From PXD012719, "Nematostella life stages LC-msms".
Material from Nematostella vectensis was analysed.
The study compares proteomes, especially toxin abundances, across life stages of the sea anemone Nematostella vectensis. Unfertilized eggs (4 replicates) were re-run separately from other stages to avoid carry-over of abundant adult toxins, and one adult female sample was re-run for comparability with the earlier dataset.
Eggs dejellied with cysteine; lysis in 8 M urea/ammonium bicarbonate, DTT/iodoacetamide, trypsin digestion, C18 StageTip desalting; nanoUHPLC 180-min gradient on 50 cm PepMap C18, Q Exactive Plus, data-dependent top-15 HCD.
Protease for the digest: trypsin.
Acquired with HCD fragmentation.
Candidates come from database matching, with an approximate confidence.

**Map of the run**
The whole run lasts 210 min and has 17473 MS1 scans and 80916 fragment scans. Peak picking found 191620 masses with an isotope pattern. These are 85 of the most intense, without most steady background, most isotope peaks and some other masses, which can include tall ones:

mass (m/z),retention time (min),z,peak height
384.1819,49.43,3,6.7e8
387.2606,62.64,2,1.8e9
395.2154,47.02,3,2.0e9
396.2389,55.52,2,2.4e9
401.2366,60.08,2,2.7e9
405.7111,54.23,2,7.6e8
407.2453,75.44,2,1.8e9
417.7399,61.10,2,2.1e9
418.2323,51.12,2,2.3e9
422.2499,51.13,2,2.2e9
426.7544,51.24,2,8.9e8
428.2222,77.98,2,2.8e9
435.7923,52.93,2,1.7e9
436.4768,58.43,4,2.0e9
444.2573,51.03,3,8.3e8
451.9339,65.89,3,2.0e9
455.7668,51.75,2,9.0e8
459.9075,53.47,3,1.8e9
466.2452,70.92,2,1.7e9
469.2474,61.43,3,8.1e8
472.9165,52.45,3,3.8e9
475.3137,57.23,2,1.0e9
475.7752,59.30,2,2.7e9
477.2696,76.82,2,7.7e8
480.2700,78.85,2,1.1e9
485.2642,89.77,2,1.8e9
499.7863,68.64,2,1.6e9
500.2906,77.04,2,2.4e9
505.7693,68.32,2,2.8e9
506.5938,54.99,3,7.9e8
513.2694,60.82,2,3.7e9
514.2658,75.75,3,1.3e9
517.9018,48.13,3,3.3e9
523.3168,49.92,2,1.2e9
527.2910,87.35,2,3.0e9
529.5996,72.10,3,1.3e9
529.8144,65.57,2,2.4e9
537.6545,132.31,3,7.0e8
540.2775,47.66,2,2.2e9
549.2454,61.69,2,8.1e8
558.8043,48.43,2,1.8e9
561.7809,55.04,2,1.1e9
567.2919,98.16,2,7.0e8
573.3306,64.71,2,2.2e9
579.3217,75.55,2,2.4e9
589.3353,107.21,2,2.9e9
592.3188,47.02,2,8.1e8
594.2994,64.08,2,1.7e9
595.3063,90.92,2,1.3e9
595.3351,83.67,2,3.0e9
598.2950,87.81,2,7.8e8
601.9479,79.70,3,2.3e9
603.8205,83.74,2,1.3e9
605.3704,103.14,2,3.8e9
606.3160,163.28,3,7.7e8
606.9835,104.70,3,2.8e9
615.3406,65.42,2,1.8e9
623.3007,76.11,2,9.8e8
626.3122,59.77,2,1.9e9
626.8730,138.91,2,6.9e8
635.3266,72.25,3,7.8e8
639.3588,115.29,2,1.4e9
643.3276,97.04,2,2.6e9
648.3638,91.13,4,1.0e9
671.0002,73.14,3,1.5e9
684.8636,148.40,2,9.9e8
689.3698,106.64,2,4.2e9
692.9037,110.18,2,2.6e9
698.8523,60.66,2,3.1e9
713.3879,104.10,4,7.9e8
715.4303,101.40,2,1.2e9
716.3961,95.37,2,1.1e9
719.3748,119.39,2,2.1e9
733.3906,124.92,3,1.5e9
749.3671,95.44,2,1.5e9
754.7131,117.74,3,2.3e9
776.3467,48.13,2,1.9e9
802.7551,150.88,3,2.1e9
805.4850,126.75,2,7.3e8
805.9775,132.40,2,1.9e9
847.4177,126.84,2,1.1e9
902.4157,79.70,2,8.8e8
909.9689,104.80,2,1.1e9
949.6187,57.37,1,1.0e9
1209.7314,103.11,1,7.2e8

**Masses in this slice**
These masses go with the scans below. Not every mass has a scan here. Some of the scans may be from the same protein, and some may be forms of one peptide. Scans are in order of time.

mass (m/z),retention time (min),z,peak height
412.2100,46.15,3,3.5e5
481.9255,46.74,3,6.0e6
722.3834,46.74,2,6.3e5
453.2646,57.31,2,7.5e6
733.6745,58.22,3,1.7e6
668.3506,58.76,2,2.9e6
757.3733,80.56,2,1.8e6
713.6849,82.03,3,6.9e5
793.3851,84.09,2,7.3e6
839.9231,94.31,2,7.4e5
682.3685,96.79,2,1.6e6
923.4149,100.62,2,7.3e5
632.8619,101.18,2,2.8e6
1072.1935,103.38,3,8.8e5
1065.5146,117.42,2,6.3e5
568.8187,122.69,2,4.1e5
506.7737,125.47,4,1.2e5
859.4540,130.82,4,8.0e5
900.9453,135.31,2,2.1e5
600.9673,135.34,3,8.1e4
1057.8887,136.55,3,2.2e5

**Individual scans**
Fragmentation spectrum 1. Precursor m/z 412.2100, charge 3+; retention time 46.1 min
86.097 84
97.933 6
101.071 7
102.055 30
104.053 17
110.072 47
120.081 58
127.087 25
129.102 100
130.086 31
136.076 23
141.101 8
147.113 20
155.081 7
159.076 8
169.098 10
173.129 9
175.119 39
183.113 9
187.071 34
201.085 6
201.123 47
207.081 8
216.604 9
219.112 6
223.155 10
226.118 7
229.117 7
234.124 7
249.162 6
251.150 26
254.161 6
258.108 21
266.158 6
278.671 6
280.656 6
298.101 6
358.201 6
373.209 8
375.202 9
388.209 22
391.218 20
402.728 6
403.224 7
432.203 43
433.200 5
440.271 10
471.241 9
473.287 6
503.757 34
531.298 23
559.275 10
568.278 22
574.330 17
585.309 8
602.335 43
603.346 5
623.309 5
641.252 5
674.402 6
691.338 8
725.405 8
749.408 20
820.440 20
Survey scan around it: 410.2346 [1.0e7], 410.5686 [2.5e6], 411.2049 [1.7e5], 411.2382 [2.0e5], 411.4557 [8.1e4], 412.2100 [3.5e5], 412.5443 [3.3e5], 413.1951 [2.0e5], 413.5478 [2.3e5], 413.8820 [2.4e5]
Leading candidate: VEGEAFANNRK
Probability correct: 0.99
Peak assignments:
86.097 84 unassigned
97.933 6 unassigned
101.071 7 unassigned
102.055 30 imm E
104.053 17 unassigned
110.072 47 unassigned
120.081 58 imm F
127.087 25 unassigned
129.102 100 y1-H2O
130.086 31 y1-NH3
136.076 23 unassigned
141.101 8 unassigned
147.113 20 y1
155.081 7 unassigned
159.076 8 unassigned
169.098 10 unassigned
173.129 9 unassigned
175.119 39 unassigned
183.113 9 unassigned
187.071 34 unassigned
201.085 6 unassigned
201.123 47 a2
207.081 8 unassigned
216.604 9 unassigned
219.112 6 unassigned
223.155 10 unassigned
226.118 7 unassigned
229.117 7 b2
234.124 7 unassigned
249.162 6 unassigned
251.150 26 unassigned
254.161 6 unassigned
258.108 21 GEA internal
266.158 6 unassigned
278.671 6 unassigned
280.656 6 unassigned
298.101 6 unassigned
358.201 6 unassigned
373.209 8 unassigned
375.202 9 y6 2+
388.209 22 unassigned
391.218 20 unassigned
402.728 6 unassigned
403.224 7 unassigned
432.203 43 unassigned
433.200 5 unassigned
440.271 10 unassigned
471.241 9 unassigned
473.287 6 unassigned
503.757 34 y9 2+
531.298 23 y4
559.275 10 y10-H2O 2+
568.278 22 y10 2+
574.330 17 unassigned
585.309 8 y5-NH3
602.335 43 y5
603.346 5 unassigned
623.309 5 unassigned
641.252 5 unassigned
674.402 6 unassigned
691.338 8 unassigned
725.405 8 unassigned
749.408 20 y6
820.440 20 y7

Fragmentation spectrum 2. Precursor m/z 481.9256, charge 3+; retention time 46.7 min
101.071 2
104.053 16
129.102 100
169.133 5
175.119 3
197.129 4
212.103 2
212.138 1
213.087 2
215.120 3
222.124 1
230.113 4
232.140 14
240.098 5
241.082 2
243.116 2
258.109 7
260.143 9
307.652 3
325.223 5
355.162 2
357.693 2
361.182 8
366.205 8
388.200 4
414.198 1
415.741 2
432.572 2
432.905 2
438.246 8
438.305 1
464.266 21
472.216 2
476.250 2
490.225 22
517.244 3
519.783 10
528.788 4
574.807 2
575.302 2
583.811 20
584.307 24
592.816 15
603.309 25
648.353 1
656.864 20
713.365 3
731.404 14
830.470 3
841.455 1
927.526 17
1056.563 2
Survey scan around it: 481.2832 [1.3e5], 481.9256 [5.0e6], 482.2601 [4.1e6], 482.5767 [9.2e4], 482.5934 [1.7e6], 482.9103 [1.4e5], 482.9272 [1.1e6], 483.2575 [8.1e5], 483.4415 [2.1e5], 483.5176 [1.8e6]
Leading candidate: MKQEPVKIEEGR
Probability correct: 0.99
Peak assignments:
101.071 2 imm Q
104.053 16 imm M
129.102 100 unassigned
169.133 5 PV-CO internal
175.119 3 y1
197.129 4 PV internal
212.103 2 unassigned
212.138 1 unassigned
213.087 2 unassigned
215.120 3 unassigned
222.124 1 unassigned
230.113 4 QE-CO internal
232.140 14 y2
240.098 5 QE-H2O internal
241.082 2 unassigned
243.116 2 b2-NH3
258.109 7 QE internal
260.143 9 b2
307.652 3 b5 2+
325.223 5 PVK internal
355.162 2 QEP internal
357.693 2 y6-NH3 2+
361.182 8 y3
366.205 8 y6 2+
388.200 4 b3
414.198 1 unassigned
415.741 2 y7 2+
432.572 2 unassigned
432.905 2 unassigned
438.246 8 y11 3+
438.305 1 PVKI internal
464.266 21 y8 2+
472.216 2 y4-H2O
476.250 2 parent-NH3 3+
490.225 22 y4
517.244 3 b4
519.783 10 y9-H2O 2+
528.788 4 y9 2+
574.807 2 unassigned
575.302 2 unassigned
583.811 20 y10-H2O 2+
584.307 24 y10-NH3 2+
592.816 15 y10 2+
603.309 25 y5
648.353 1 y11-NH3 2+
656.864 20 y11 2+
713.365 3 b6
731.404 14 y6
830.470 3 y7
841.455 1 b7
927.526 17 y8
1056.563 2 y9

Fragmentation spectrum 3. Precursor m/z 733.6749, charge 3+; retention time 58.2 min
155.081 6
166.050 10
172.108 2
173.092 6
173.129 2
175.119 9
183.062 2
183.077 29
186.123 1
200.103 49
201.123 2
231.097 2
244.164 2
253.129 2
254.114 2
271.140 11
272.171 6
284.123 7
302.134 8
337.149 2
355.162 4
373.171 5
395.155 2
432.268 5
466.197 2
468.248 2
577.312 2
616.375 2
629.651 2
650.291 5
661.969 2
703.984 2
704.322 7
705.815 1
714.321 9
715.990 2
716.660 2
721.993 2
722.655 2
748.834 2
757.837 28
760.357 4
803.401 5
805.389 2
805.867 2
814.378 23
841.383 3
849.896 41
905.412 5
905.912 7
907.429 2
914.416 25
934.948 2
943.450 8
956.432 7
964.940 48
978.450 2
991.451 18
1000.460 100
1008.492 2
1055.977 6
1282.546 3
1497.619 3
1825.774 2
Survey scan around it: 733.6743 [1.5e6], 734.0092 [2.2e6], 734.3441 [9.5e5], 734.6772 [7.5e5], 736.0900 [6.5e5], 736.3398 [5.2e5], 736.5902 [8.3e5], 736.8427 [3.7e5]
Leading candidate: AQATEALSQC(cam)NTFSEETRR
Probability correct: 0.99
Peak assignments:
155.081 6 AT-H2O internal
166.050 10 unassigned
172.108 2 a2
173.092 6 AT internal
173.129 2 LS-CO internal
175.119 9 y1
183.062 2 unassigned
183.077 29 b2-NH3
186.123 1 unassigned
200.103 49 b2
201.123 2 LS internal
231.097 2 TE internal
244.164 2 unassigned
253.129 2 b3-H2O
254.114 2 b3-NH3
271.140 11 b3
272.171 6 unassigned
284.123 7 ATE-H2O internal
302.134 8 ATE internal
337.149 2 unassigned
355.162 4 b4-NH3
373.171 5 ATEA internal
395.155 2 unassigned
432.268 5 y3
466.197 2 unassigned
468.248 2 unassigned
577.312 2 unassigned
616.375 2 unassigned
629.651 2 unassigned
650.291 5 y10 2+
661.969 2 unassigned
703.984 2 unassigned
704.322 7 unassigned
705.815 1 unassigned
714.321 9 y11 2+
715.990 2 unassigned
716.660 2 unassigned
721.993 2 unassigned
722.655 2 unassigned
748.834 2 y12-H2O 2+
757.837 28 y12 2+
760.357 4 y6-NH3
803.401 5 unassigned
805.389 2 unassigned
805.867 2 y13-NH3 2+
814.378 23 y13 2+
841.383 3 y14-NH3 2+
849.896 41 y14 2+
905.412 5 y15-H2O 2+
905.912 7 y15-NH3 2+
907.429 2 y7-NH3
914.416 25 y15 2+
934.948 2 unassigned
943.450 8 unassigned
956.432 7 y16-NH3 2+
964.940 48 y16 2+
978.450 2 unassigned
991.451 18 y17-H2O 2+
1000.460 100 y17 2+
1008.492 2 unassigned
1055.977 6 y18-NH3 2+
1282.546 3 y10-NH3
1497.619 3 unassigned
1825.774 2 unassigned

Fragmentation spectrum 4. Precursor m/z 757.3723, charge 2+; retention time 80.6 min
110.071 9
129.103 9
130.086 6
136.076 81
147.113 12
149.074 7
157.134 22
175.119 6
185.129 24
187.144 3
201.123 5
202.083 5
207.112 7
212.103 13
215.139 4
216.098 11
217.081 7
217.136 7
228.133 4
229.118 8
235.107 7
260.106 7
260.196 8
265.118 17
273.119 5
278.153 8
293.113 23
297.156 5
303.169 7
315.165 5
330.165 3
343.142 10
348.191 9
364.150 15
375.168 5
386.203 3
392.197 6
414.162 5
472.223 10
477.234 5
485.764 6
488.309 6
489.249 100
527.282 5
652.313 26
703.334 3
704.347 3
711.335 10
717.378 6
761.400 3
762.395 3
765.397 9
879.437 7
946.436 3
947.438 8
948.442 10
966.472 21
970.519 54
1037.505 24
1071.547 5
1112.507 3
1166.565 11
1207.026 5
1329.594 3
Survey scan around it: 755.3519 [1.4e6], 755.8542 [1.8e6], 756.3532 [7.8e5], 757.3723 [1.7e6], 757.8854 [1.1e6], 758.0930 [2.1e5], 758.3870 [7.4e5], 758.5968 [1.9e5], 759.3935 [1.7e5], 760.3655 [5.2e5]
Leading candidate: LAYEASNLYPNMK
Probability correct: 0.99
Peak assignments:
110.071 9 unassigned
129.103 9 y1-H2O
130.086 6 y1-NH3
136.076 81 imm Y
147.113 12 y1
149.074 7 unassigned
157.134 22 a2
175.119 6 unassigned
185.129 24 b2
187.144 3 unassigned
201.123 5 unassigned
202.083 5 SN internal
207.112 7 AY-CO internal
212.103 13 PN internal
215.139 4 unassigned
216.098 11 unassigned
217.081 7 unassigned
217.136 7 unassigned
228.133 4 NL internal
229.118 8 unassigned
235.107 7 AY internal
260.106 7 unassigned
260.196 8 unassigned
265.118 17 YE-CO internal
273.119 5 ASN internal
278.153 8 y2
293.113 23 YE internal
297.156 5 SNL-H2O internal
303.169 7 unassigned
315.165 5 SNL internal
330.165 3 unassigned
343.142 10 PNM internal
348.191 9 b3
364.150 15 AYE internal
375.168 5 y3-NH3
386.203 3 ASNL internal
392.197 6 y3
414.162 5 unassigned
472.223 10 y4-NH3
477.234 5 b4
485.764 6 unassigned
488.309 6 unassigned
489.249 100 y4
527.282 5 unassigned
652.313 26 y5
703.334 3 unassigned
704.347 3 unassigned
711.335 10 unassigned
717.378 6 unassigned
761.400 3 unassigned
762.395 3 unassigned
765.397 9 y6
879.437 7 y7
946.436 3 unassigned
947.438 8 unassigned
948.442 10 unassigned
966.472 21 y8
970.519 54 unassigned
1037.505 24 y9
1071.547 5 unassigned
1112.507 3 unassigned
1166.565 11 unassigned
1207.026 5 unassigned
1329.594 3 unassigned

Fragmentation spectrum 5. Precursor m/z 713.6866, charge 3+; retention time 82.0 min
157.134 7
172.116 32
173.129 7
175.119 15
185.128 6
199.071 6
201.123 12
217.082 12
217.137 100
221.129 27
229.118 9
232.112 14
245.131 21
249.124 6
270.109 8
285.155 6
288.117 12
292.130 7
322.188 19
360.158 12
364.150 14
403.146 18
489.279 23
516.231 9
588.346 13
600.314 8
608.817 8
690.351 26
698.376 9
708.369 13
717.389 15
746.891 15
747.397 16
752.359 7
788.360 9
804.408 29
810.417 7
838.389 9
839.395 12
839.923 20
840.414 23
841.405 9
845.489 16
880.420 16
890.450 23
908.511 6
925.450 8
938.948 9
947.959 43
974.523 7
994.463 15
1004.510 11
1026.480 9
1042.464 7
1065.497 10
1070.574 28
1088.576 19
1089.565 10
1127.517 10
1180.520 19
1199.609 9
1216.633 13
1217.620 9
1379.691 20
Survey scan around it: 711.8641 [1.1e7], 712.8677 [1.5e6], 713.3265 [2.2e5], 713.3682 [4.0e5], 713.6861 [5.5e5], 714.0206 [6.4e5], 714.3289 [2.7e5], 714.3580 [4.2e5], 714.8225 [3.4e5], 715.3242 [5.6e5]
Leading candidate: MLDTADIYQNEKEVGSAVR
Probability correct: 0.99
Peak assignments:
157.134 7 unassigned
172.116 32 unassigned
173.129 7 unassigned
175.119 15 y1
185.128 6 unassigned
199.071 6 DT-H2O internal
201.123 12 LD-CO internal
217.082 12 DT internal
217.137 100 a2
221.129 27 unassigned
229.118 9 LD internal
232.112 14 unassigned
245.131 21 b2
249.124 6 unassigned
270.109 8 DTA-H2O internal
285.155 6 unassigned
288.117 12 DTA internal
292.130 7 YQ internal
322.188 19 unassigned
360.158 12 b3
364.150 14 unassigned
403.146 18 DTAD internal
489.279 23 y5
516.231 9 unassigned
588.346 13 y6
600.314 8 unassigned
608.817 8 y11 2+
690.351 26 y12 2+
698.376 9 unassigned
708.369 13 unassigned
717.389 15 y7
746.891 15 y13 2+
747.397 16 y13 2+ iso1
752.359 7 unassigned
788.360 9 unassigned
804.408 29 y14 2+
810.417 7 unassigned
838.389 9 unassigned
839.395 12 unassigned
839.923 20 y15 2+
840.414 23 unassigned
841.405 9 unassigned
845.489 16 y8
880.420 16 unassigned
890.450 23 y16 2+
908.511 6 unassigned
925.450 8 unassigned
938.948 9 y17-H2O 2+
947.959 43 y17 2+
974.523 7 y9
994.463 15 unassigned
1004.510 11 y18 2+
1026.480 9 unassigned
1042.464 7 unassigned
1065.497 10 unassigned
1070.574 28 unassigned
1088.576 19 y10
1089.565 10 unassigned
1127.517 10 unassigned
1180.520 19 unassigned
1199.609 9 y11-NH3
1216.633 13 y11
1217.620 9 unassigned
1379.691 20 y12

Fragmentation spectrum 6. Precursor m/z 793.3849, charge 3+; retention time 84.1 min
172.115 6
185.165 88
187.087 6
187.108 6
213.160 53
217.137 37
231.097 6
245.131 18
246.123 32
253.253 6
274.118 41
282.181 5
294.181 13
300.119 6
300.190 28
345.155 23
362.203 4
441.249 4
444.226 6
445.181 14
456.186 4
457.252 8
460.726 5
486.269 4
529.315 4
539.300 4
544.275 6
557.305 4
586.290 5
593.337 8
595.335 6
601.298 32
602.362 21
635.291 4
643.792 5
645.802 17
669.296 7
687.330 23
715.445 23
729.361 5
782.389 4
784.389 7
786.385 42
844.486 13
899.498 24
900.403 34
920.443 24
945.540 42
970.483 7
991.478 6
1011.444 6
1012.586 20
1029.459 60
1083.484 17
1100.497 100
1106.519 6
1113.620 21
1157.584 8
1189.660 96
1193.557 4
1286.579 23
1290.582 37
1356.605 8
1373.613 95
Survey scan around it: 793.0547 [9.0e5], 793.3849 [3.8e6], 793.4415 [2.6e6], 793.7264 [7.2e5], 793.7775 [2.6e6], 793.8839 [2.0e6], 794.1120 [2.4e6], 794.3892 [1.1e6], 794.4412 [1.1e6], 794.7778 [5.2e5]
Leading candidate: EDKGTGIVTSVPSDAPDDYAALR isolated at M+1
Probability correct: 0.85
Peak assignments:
172.115 6 unassigned
185.165 88 unassigned
187.087 6 b3 2+
187.108 6 unassigned
213.160 53 unassigned
217.137 37 unassigned
231.097 6 unassigned
245.131 18 unassigned
246.123 32 unassigned
253.253 6 unassigned
274.118 41 unassigned
282.181 5 unassigned
294.181 13 unassigned
300.119 6 unassigned
300.190 28 unassigned
345.155 23 unassigned
362.203 4 unassigned
441.249 4 unassigned
444.226 6 unassigned
445.181 14 unassigned
456.186 4 unassigned
457.252 8 unassigned
460.726 5 y8 2+
486.269 4 unassigned
529.315 4 unassigned
539.300 4 unassigned
544.275 6 b11 2+
557.305 4 unassigned
586.290 5 unassigned
593.337 8 y5
595.335 6 unassigned
601.298 32 unassigned
602.362 21 unassigned
635.291 4 unassigned
643.792 5 unassigned
645.802 17 y12 2+
669.296 7 unassigned
687.330 23 unassigned
715.445 23 unassigned
729.361 5 b15 2+
782.389 4 b8-H2O
784.389 7 unassigned
786.385 42 unassigned
844.486 13 unassigned
899.498 24 unassigned
900.403 34 unassigned
920.443 24 y8
945.540 42 unassigned
970.483 7 b10-H2O
991.478 6 y9
1011.444 6 unassigned
1012.586 20 unassigned
1029.459 60 unassigned
1083.484 17 unassigned
1100.497 100 unassigned
1106.519 6 y10
1113.620 21 unassigned
1157.584 8 unassigned
1189.660 96 unassigned
1193.557 4 y11
1286.579 23 unassigned
1290.582 37 y12
1356.605 8 unassigned
1373.613 95 unassigned

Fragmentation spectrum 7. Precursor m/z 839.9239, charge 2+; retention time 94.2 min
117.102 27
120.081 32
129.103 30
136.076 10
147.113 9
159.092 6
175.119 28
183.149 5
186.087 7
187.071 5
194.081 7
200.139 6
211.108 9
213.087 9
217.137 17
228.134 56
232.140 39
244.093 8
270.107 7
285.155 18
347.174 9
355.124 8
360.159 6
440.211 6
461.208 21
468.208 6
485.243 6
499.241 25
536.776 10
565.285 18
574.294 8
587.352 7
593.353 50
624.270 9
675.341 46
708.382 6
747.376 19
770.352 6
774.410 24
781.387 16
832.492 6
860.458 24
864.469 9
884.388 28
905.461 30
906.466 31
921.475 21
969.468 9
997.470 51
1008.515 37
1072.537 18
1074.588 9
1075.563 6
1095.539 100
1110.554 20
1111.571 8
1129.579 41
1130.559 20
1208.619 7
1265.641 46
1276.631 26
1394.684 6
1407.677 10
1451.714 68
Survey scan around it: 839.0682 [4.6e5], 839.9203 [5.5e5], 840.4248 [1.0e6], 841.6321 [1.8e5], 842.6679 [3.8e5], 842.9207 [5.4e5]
Leading candidate: VQGEGLSSFVTLNDGR
Probability correct: 0.99
Peak assignments:
117.102 27 unassigned
120.081 32 imm F
129.103 30 unassigned
136.076 10 unassigned
147.113 9 unassigned
159.092 6 unassigned
175.119 28 y1
183.149 5 unassigned
186.087 7 QG internal
187.071 5 GE internal
194.081 7 unassigned
200.139 6 a2
211.108 9 b2-NH3
213.087 9 unassigned
217.137 17 unassigned
228.134 56 b2
232.140 39 y2
244.093 8 GEG internal
270.107 7 unassigned
285.155 18 b3
347.174 9 unassigned
355.124 8 unassigned
360.159 6 unassigned
440.211 6 unassigned
461.208 21 y4
468.208 6 unassigned
485.243 6 unassigned
499.241 25 unassigned
536.776 10 unassigned
565.285 18 unassigned
574.294 8 y5
587.352 7 unassigned
593.353 50 unassigned
624.270 9 unassigned
675.341 46 y6
708.382 6 unassigned
747.376 19 unassigned
770.352 6 unassigned
774.410 24 y7
781.387 16 y15-H2O 2+
832.492 6 unassigned
860.458 24 unassigned
864.469 9 unassigned
884.388 28 unassigned
905.461 30 unassigned
906.466 31 unassigned
921.475 21 y8
969.468 9 unassigned
997.470 51 unassigned
1008.515 37 y9
1072.537 18 unassigned
1074.588 9 unassigned
1075.563 6 unassigned
1095.539 100 y10
1110.554 20 unassigned
1111.571 8 unassigned
1129.579 41 unassigned
1130.559 20 unassigned
1208.619 7 y11
1265.641 46 y12
1276.631 26 unassigned
1394.684 6 y13
1407.677 10 unassigned
1451.714 68 y14

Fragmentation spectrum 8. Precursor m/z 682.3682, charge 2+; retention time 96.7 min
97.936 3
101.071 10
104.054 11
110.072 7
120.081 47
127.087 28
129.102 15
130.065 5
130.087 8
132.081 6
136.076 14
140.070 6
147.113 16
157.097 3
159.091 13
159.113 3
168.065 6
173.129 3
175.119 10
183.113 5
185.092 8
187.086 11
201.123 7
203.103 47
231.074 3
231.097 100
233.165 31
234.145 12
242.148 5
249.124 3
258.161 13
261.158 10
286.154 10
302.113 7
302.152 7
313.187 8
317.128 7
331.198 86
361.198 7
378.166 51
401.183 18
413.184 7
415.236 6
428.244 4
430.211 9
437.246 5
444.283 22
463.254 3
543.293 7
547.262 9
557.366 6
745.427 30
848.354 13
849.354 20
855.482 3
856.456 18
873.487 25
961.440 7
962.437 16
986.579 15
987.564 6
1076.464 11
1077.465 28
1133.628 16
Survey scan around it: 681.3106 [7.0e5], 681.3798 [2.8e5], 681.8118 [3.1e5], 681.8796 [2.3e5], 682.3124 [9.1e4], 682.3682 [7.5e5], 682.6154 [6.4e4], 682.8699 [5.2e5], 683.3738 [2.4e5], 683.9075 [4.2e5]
Leading candidate: TEFIQGMILPSK
Probability correct: 0.99
Peak assignments:
97.936 3 unassigned
101.071 10 imm Q
104.054 11 imm M
110.072 7 unassigned
120.081 47 imm F
127.087 28 unassigned
129.102 15 y1-H2O
130.065 5 unassigned
130.087 8 y1-NH3
132.081 6 unassigned
136.076 14 unassigned
140.070 6 unassigned
147.113 16 y1
157.097 3 PS-CO internal
159.091 13 unassigned
159.113 3 unassigned
168.065 6 unassigned
173.129 3 unassigned
175.119 10 unassigned
183.113 5 unassigned
185.092 8 PS internal
187.086 11 unassigned
201.123 7 unassigned
203.103 47 a2
231.074 3 unassigned
231.097 100 b2
233.165 31 FI-CO internal
234.145 12 y2
242.148 5 IQ internal
249.124 3 unassigned
258.161 13 unassigned
261.158 10 FI internal
286.154 10 unassigned
302.113 7 unassigned
302.152 7 GMI internal
313.187 8 y3-H2O
317.128 7 QGM internal
331.198 86 y3
361.198 7 unassigned
378.166 51 b3
401.183 18 unassigned
413.184 7 unassigned
415.236 6 GMIL internal
428.244 4 y8-H2O 2+
430.211 9 IQGM internal
437.246 5 y8 2+
444.283 22 y4
463.254 3 unassigned
543.293 7 unassigned
547.262 9 unassigned
557.366 6 y5
745.427 30 y7
848.354 13 unassigned
849.354 20 unassigned
855.482 3 y8-H2O
856.456 18 y8-NH3
873.487 25 y8
961.440 7 unassigned
962.437 16 unassigned
986.579 15 y9
987.564 6 unassigned
1076.464 11 unassigned
1077.465 28 unassigned
1133.628 16 y10
Further peaks fit a co-eluting peptide: VWDLGEDGEWR/2 at m/z 681.31, with 175.12 y1, 286.15 b2, 361.20 y2, 401.18 b3, 547.26 y4, 848.35 y7, 961.44 y8, 1076.46 y9

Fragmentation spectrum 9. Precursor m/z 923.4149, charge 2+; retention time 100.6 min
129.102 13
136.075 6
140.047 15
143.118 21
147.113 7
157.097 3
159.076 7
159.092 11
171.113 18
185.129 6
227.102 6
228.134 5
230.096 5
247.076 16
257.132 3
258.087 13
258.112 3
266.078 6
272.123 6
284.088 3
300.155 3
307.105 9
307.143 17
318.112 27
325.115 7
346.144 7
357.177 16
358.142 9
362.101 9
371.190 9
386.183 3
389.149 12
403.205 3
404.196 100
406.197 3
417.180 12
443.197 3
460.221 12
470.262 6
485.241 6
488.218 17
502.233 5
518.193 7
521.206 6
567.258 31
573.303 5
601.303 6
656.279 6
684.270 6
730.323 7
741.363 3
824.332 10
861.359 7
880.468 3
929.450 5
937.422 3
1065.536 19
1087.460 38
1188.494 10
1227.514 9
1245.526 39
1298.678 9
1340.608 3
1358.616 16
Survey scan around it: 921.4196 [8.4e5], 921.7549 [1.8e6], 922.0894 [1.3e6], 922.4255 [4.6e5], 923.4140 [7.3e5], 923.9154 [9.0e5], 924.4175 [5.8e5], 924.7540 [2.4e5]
Leading candidate: AVMDALGTPEMYYPC(cam)K
Probability correct: 0.99
Peak assignments:
129.102 13 y1-H2O
136.075 6 imm Y
140.047 15 unassigned
143.118 21 a2
147.113 7 y1
157.097 3 unassigned
159.076 7 GT internal
159.092 11 unassigned
171.113 18 b2
185.129 6 AL internal
227.102 6 PE internal
228.134 5 unassigned
230.096 5 unassigned
247.076 16 MD internal
257.132 3 unassigned
258.087 13 unassigned
258.112 3 unassigned
266.078 6 unassigned
272.123 6 unassigned
284.088 3 unassigned
300.155 3 DAL internal
307.105 9 unassigned
307.143 17 y2
318.112 27 MDA internal
325.115 7 unassigned
346.144 7 VMD internal
357.177 16 DALG internal
358.142 9 PEM internal
362.101 9 unassigned
371.190 9 unassigned
386.183 3 y3-H2O
389.149 12 unassigned
403.205 3 unassigned
404.196 100 y3
406.197 3 unassigned
417.180 12 b4
443.197 3 unassigned
460.221 12 a5
470.262 6 unassigned
485.241 6 unassigned
488.218 17 b5
502.233 5 unassigned
518.193 7 unassigned
521.206 6 PEMY internal
567.258 31 y4
573.303 5 a6
601.303 6 b6
656.279 6 unassigned
684.270 6 PEMYY internal
730.323 7 y5
741.363 3 b8-H2O
824.332 10 unassigned
861.359 7 y6
880.468 3 unassigned
929.450 5 unassigned
937.422 3 unassigned
1065.536 19 unassigned
1087.460 38 y8
1188.494 10 unassigned
1227.514 9 y10-H2O
1245.526 39 y10
1298.678 9 unassigned
1340.608 3 y11-H2O
1358.616 16 y11

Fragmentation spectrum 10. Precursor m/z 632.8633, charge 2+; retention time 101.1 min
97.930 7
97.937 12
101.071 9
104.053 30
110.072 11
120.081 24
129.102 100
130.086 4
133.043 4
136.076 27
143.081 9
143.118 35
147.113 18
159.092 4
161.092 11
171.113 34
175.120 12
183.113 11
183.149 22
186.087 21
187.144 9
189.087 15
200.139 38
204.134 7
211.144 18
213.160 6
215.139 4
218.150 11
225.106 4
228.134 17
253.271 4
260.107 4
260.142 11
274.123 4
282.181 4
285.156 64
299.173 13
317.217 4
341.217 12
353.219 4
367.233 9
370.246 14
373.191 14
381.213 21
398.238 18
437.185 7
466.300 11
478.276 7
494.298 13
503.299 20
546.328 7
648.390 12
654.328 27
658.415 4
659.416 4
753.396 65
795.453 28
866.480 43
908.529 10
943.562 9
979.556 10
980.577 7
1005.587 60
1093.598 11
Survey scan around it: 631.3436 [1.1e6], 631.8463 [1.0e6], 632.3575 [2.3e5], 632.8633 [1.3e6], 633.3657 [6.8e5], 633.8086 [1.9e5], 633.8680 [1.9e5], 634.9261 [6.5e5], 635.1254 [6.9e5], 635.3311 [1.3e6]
Leading candidate: KMPLFGLGVFR
Probability correct: 0.95
Peak assignments:
97.930 7 unassigned
97.937 12 unassigned
101.071 9 unassigned
104.053 30 imm M
110.072 11 unassigned
120.081 24 imm F
129.102 100 unassigned
130.086 4 unassigned
133.043 4 unassigned
136.076 27 unassigned
143.081 9 unassigned
143.118 35 unassigned
147.113 18 unassigned
159.092 4 unassigned
161.092 11 unassigned
171.113 34 unassigned
175.120 12 y1
183.113 11 unassigned
183.149 22 unassigned
186.087 21 unassigned
187.144 9 unassigned
189.087 15 unassigned
200.139 38 unassigned
204.134 7 unassigned
211.144 18 unassigned
213.160 6 unassigned
215.139 4 unassigned
218.150 11 unassigned
225.106 4 unassigned
228.134 17 GLG internal
253.271 4 unassigned
260.107 4 unassigned
260.142 11 b2
274.123 4 unassigned
282.181 4 unassigned
285.156 64 unassigned
299.173 13 unassigned
317.217 4 unassigned
341.217 12 unassigned
353.219 4 unassigned
367.233 9 unassigned
370.246 14 unassigned
373.191 14 unassigned
381.213 21 unassigned
398.238 18 unassigned
437.185 7 unassigned
466.300 11 unassigned
478.276 7 y4
494.298 13 unassigned
503.299 20 y9 2+
546.328 7 unassigned
648.390 12 y6
654.328 27 unassigned
658.415 4 unassigned
659.416 4 unassigned
753.396 65 unassigned
795.453 28 y7
866.480 43 unassigned
908.529 10 y8
943.562 9 b9
979.556 10 unassigned
980.577 7 unassigned
1005.587 60 y9
1093.598 11 unassigned
Further peaks fit a co-eluting peptide: VANLLVC(cam)LYAK/2 at m/z 632.36, with 147.11 y1, 171.11 b2, 218.15 y2, 285.16 b3, 381.21 y3, 398.24 b4, 494.30 y4, 654.33 y5, 753.40 y6, 866.48 y7

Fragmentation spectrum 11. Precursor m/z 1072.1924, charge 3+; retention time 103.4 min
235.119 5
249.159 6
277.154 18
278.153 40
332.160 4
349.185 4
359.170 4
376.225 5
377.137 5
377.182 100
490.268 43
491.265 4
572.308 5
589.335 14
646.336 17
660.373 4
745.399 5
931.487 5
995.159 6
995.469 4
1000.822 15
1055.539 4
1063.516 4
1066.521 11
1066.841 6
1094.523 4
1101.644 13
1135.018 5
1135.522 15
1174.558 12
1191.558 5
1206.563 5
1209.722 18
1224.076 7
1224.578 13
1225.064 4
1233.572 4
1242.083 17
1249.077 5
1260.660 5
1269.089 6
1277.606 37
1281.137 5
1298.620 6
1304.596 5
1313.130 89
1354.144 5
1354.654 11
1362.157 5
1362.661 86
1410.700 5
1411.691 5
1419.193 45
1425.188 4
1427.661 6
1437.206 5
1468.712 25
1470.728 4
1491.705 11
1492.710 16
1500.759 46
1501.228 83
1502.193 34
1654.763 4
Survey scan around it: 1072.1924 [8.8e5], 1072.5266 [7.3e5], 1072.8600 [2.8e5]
Leading candidate: NVYLVAATLRPETMYGQTNC(cam)WVRPDMK isolated at M+1
Probability correct: 0.99
Peak assignments:
235.119 5 unassigned
249.159 6 YL-CO internal
277.154 18 YL internal
278.153 40 y2
332.160 4 unassigned
349.185 4 a3
359.170 4 b3-H2O
376.225 5 VYL internal
377.137 5 unassigned
377.182 100 b3
490.268 43 b4
491.265 4 unassigned
572.308 5 b5-NH3
589.335 14 b5
646.336 17 y5
660.373 4 b6
745.399 5 y6
931.487 5 y7
995.159 6 unassigned
995.469 4 unassigned
1000.822 15 y25 3+
1055.539 4 unassigned
1063.516 4 unassigned
1066.521 11 unassigned
1066.841 6 unassigned
1094.523 4 unassigned
1101.644 13 b10
1135.018 5 y18 2+
1135.522 15 y18 2+ iso1
1174.558 12 unassigned
1191.558 5 y19 2+
1206.563 5 unassigned
1209.722 18 unassigned
1224.076 7 unassigned
1224.578 13 unassigned
1225.064 4 unassigned
1233.572 4 y20-NH3 2+
1242.083 17 y20 2+
1249.077 5 unassigned
1260.660 5 unassigned
1269.089 6 y21-NH3 2+
1277.606 37 y21 2+
1281.137 5 unassigned
1298.620 6 unassigned
1304.596 5 y22-NH3 2+
1313.130 89 y22 2+
1354.144 5 b23-NH3 2+
1354.654 11 b23-NH3 2+ iso1
1362.157 5 unassigned
1362.661 86 b23 2+
1410.700 5 y24-NH3 2+
1411.691 5 unassigned
1419.193 45 y24 2+
1425.188 4 unassigned
1427.661 6 unassigned
1437.206 5 unassigned
1468.712 25 b25 2+
1470.728 4 unassigned
1491.705 11 y12
1492.710 16 y12 iso1
1500.759 46 y25 2+
1501.228 83 unassigned
1502.193 34 unassigned
1654.763 4 y13

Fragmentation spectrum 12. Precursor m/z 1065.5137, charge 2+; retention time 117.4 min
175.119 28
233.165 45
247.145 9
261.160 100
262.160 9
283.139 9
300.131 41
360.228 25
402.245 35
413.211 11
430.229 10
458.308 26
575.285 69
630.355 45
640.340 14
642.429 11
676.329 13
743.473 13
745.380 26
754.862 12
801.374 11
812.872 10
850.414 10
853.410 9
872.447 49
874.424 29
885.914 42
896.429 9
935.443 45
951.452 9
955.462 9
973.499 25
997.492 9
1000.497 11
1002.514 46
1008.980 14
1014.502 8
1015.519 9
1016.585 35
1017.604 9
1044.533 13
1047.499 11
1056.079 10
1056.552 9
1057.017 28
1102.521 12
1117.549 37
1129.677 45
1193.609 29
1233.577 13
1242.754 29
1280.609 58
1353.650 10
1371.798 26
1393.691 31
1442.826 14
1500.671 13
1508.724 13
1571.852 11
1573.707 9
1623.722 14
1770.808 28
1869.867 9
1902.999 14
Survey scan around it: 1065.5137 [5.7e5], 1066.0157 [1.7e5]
Leading candidate: IFVFDDLYDKEDLDNLR
Probability correct: 0.90
Peak assignments:
175.119 28 y1
233.165 45 a2
247.145 9 FV internal
261.160 100 b2
262.160 9 unassigned
283.139 9 unassigned
300.131 41 unassigned
360.228 25 b3
402.245 35 y3
413.211 11 unassigned
430.229 10 unassigned
458.308 26 unassigned
575.285 69 unassigned
630.355 45 y5
640.340 14 unassigned
642.429 11 unassigned
676.329 13 unassigned
743.473 13 unassigned
745.380 26 y6
754.862 12 y12 2+
801.374 11 unassigned
812.872 10 unassigned
850.414 10 unassigned
853.410 9 unassigned
872.447 49 unassigned
874.424 29 y7
885.914 42 y14 2+
896.429 9 unassigned
935.443 45 y15 2+
951.452 9 unassigned
955.462 9 unassigned
973.499 25 unassigned
997.492 9 unassigned
1000.497 11 unassigned
1002.514 46 y8
1008.980 14 y16 2+
1014.502 8 unassigned
1015.519 9 unassigned
1016.585 35 unassigned
1017.604 9 unassigned
1044.533 13 unassigned
1047.499 11 unassigned
1056.079 10 unassigned
1056.552 9 unassigned
1057.017 28 parent-NH3 2+
1102.521 12 unassigned
1117.549 37 y9
1129.677 45 unassigned
1193.609 29 unassigned
1233.577 13 unassigned
1242.754 29 unassigned
1280.609 58 y10
1353.650 10 unassigned
1371.798 26 unassigned
1393.691 31 y11
1442.826 14 unassigned
1500.671 13 b12
1508.724 13 y12
1571.852 11 unassigned
1573.707 9 unassigned
1623.722 14 unassigned
1770.808 28 y14
1869.867 9 y15
1902.999 14 unassigned

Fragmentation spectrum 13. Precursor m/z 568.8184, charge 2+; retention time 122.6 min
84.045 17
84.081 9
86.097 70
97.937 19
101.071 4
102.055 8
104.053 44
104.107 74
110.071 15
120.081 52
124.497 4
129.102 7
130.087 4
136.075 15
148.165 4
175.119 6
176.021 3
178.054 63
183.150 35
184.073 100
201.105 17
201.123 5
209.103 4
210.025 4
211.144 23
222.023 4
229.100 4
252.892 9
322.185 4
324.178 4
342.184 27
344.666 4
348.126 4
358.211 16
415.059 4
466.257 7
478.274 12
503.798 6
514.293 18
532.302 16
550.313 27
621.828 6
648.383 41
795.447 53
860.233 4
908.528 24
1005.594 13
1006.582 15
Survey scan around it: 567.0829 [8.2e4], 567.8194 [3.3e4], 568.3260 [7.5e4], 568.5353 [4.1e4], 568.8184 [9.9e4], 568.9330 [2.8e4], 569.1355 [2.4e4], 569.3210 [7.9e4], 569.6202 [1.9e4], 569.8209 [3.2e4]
Relative to scan 10, the neutral mass is about 128.09 Da lighter. The peaks in common include that scan's y1, y4, y6, y7, y8 and y9.
Leading candidate: MPLFGLGVFR
Probability correct: 0.99
Peak assignments:
84.045 17 unassigned
84.081 9 unassigned
86.097 70 imm L/I
97.937 19 unassigned
101.071 4 unassigned
102.055 8 unassigned
104.053 44 imm M
104.107 74 unassigned
110.071 15 unassigned
120.081 52 imm F
124.497 4 unassigned
129.102 7 unassigned
130.087 4 unassigned
136.075 15 unassigned
148.165 4 unassigned
175.119 6 y1
176.021 3 unassigned
178.054 63 unassigned
183.150 35 PL-CO internal
184.073 100 unassigned
201.105 17 a2
201.123 5 unassigned
209.103 4 unassigned
210.025 4 unassigned
211.144 23 PL internal
222.023 4 unassigned
229.100 4 b2
252.892 9 unassigned
322.185 4 y2
324.178 4 b3-H2O
342.184 27 b3
344.666 4 unassigned
348.126 4 unassigned
358.211 16 PLF internal
415.059 4 unassigned
466.257 7 unassigned
478.274 12 y4
503.798 6 unassigned
514.293 18 unassigned
532.302 16 unassigned
550.313 27 unassigned
621.828 6 unassigned
648.383 41 y6
795.447 53 y7
860.233 4 unassigned
908.528 24 y8
1005.594 13 y9
1006.582 15 unassigned

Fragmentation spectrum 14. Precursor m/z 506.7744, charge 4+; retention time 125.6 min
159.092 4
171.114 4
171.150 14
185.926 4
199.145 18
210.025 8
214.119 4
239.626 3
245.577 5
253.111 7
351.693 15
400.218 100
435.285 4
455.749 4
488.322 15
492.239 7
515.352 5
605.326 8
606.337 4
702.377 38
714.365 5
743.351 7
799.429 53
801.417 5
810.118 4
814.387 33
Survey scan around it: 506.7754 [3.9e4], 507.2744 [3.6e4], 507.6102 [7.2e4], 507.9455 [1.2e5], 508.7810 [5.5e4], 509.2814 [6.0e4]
Leading candidate: no reliable match

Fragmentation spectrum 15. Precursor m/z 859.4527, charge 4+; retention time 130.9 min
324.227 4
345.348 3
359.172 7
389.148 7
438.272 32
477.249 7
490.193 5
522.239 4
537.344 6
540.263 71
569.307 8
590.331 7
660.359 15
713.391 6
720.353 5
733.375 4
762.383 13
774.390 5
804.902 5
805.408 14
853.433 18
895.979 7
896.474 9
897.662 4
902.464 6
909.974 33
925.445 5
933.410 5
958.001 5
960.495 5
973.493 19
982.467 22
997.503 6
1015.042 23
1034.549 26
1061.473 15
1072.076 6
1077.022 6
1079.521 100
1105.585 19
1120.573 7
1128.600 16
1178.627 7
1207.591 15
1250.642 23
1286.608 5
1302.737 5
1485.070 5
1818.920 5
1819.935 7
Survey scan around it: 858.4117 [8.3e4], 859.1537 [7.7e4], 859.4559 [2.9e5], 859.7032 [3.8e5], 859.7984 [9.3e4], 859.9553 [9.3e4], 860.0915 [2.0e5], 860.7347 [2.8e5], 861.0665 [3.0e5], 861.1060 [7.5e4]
Leading candidate: KKYGITDEMALPFNPIPIINVPGYGDLC(cam)AVK isolated at M+1
Probability correct: 0.85
Peak assignments:
324.227 4 IPI internal
345.348 3 unassigned
359.172 7 PFN internal
389.148 7 DLC(cam) internal
438.272 32 PIIN internal
477.249 7 y4
490.193 5 PGYGD internal
522.239 4 unassigned
537.344 6 unassigned
540.263 71 y10 2+
569.307 8 PFNPI internal
590.331 7 y5
660.359 15 unassigned
713.391 6 unassigned
720.353 5 unassigned
733.375 4 unassigned
762.383 13 y7
774.390 5 unassigned
804.902 5 b14 2+
805.408 14 b14 2+ iso1
853.433 18 b15 2+
895.979 7 unassigned
896.474 9 unassigned
897.662 4 unassigned
902.464 6 unassigned
909.974 33 b16 2+
925.445 5 y8
933.410 5 unassigned
958.001 5 unassigned
960.495 5 unassigned
973.493 19 unassigned
982.467 22 y9
997.503 6 unassigned
1015.042 23 b18 2+
1034.549 26 unassigned
1061.473 15 unassigned
1072.076 6 unassigned
1077.022 6 unassigned
1079.521 100 y10
1105.585 19 unassigned
1120.573 7 unassigned
1128.600 16 b20 2+
1178.627 7 unassigned
1207.591 15 unassigned
1250.642 23 b11
1286.608 5 unassigned
1302.737 5 unassigned
1485.070 5 unassigned
1818.920 5 b16
1819.935 7 b16 iso1

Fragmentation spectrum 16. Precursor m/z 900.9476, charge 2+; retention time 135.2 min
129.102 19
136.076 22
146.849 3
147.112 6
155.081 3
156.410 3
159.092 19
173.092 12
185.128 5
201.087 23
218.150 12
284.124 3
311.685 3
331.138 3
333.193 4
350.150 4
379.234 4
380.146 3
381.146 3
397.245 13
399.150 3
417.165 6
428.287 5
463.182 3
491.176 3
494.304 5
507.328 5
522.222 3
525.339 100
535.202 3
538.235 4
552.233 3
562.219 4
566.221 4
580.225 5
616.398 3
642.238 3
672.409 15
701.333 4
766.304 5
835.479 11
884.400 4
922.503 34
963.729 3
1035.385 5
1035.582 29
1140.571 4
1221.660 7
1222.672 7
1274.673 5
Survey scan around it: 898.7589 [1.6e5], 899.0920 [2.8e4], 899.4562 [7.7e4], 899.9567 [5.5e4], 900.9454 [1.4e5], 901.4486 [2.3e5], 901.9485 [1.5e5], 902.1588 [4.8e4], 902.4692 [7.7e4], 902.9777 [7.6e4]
Leading candidate: AETDYWLSYFPPLAK
Probability correct: 0.99
Peak assignments:
129.102 19 y1-H2O
136.076 22 imm Y
146.849 3 unassigned
147.112 6 y1
155.081 3 unassigned
156.410 3 unassigned
159.092 19 imm W
173.092 12 a2
185.128 5 LA internal
201.087 23 b2
218.150 12 y2
284.124 3 b3-H2O
311.685 3 unassigned
331.138 3 unassigned
333.193 4 unassigned
350.150 4 YW internal
379.234 4 PPLA internal
380.146 3 TDY internal
381.146 3 unassigned
397.245 13 unassigned
399.150 3 b4-H2O
417.165 6 b4
428.287 5 y4
463.182 3 unassigned
491.176 3 unassigned
494.304 5 unassigned
507.328 5 unassigned
522.222 3 unassigned
525.339 100 y5
535.202 3 unassigned
538.235 4 unassigned
552.233 3 a5
562.219 4 b5-H2O
566.221 4 TDYW internal
580.225 5 b5
616.398 3 unassigned
642.238 3 unassigned
672.409 15 y6
701.333 4 unassigned
766.304 5 b6
835.479 11 y7
884.400 4 unassigned
922.503 34 y8
963.729 3 unassigned
1035.385 5 unassigned
1035.582 29 y9
1140.571 4 unassigned
1221.660 7 y10
1222.672 7 y10 iso1
1274.673 5 unassigned

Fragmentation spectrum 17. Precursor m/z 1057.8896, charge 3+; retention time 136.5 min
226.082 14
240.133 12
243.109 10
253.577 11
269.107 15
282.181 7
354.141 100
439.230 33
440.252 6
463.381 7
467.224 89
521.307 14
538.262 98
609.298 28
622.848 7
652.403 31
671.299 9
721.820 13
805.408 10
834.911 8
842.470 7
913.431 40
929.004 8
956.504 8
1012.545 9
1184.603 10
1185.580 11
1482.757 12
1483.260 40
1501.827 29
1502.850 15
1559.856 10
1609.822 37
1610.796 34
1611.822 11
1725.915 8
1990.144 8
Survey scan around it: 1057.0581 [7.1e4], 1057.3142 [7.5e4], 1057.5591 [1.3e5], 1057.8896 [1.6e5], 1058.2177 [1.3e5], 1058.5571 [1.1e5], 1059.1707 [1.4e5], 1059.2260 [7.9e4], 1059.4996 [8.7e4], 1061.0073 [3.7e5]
Leading candidate: unknown

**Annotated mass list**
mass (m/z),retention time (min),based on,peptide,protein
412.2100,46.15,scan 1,VEGEAFANNRK,Activator of Hsp90 ATPase AHSA1-like N-terminal domain-containing protein (A7SHS1)
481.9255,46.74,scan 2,MKQEPVKIEEGR,Uncharacterized protein (A7S9Y5)
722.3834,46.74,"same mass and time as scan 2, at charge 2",MKQEPVKIEEGR,Uncharacterized protein (A7S9Y5)
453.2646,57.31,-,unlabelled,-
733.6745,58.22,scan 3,AQATEALSQC(cam)NTFSEETRR,leucine--tRNA ligase (A7S766)
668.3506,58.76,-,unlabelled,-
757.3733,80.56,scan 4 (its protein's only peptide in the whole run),LAYEASNLYPNMK,Acetylserotonin O-methyltransferase (A7T7Y8) (rests on one peptide)
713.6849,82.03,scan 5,MLDTADIYQNEKEVGSAVR,NADP-dependent oxidoreductase domain-containing protein (A7SGW6)
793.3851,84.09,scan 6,EDKGTGIVTSVPSDAPDDYAALR isolated at M+1,leucine--tRNA ligase (A7S766)
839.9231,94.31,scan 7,VQGEGLSSFVTLNDGR,NADP-dependent oxidoreductase domain-containing protein (A7SGW6)
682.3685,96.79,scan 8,TEFIQGMILPSK,Activator of Hsp90 ATPase AHSA1-like N-terminal domain-containing protein (A7SHS1)
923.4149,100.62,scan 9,AVMDALGTPEMYYPC(cam)K,Prolyl 4-hydroxylase alpha subunit Fe(2+) 2OG dioxygenase domain-containing protein (A7RUA0)
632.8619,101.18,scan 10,KMPLFGLGVFR,NADP-dependent oxidoreductase domain-containing protein (A7SGW6)
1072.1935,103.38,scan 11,NVYLVAATLRPETMYGQTNC(cam)WVRPDMK isolated at M+1,leucine--tRNA ligase (A7S766)
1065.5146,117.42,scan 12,IFVFDDLYDKEDLDNLR,Prolyl 4-hydroxylase alpha subunit Fe(2+) 2OG dioxygenase domain-containing protein (A7RUA0)
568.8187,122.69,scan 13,MPLFGLGVFR,NADP-dependent oxidoreductase domain-containing protein (A7SGW6)
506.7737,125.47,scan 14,unlabelled,-
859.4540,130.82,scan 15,KKYGITDEMALPFNPIPIINVPGYGDLC(cam)AVK isolated at M+1,leucine--tRNA ligase (A7S766)
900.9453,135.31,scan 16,AETDYWLSYFPPLAK,leucine--tRNA ligase (A7S766)
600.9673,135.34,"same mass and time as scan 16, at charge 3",AETDYWLSYFPPLAK,leucine--tRNA ligase (A7S766)
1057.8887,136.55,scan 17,unlabelled,-

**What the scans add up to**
- Scans 1 and 8: 2 peptides of Activator of Hsp90 ATPase AHSA1-like N-terminal domain-containing protein (NEMVEDRAFT_v1g118846, A7SHS1). These scans cover residues 64-74 and 158-169 of its 338 residues.
- Scans 3, 6, 11, 15 and 16: 5 peptides of leucine--tRNA ligase (NEMVEDRAFT_v1g107058, A7S766). These scans cover residues 33-47, 158-184, 255-277, 287-317 and 414-432 of its 529 residues.
- Scans 5, 7, 10 and 13: 4 peptides of NADP-dependent oxidoreductase domain-containing protein (NEMVEDRAFT_v1g117787, A7SGW6). These scans cover residues 4-30 and 49-67 of its 264 residues.
- Scans 9 and 12: 2 peptides of Prolyl 4-hydroxylase alpha subunit Fe(2+) 2OG dioxygenase domain-containing protein (NEMVEDRAFT_v1g240746, A7RUA0). These scans cover residues 138-153 and 303-319 of its 627 residues.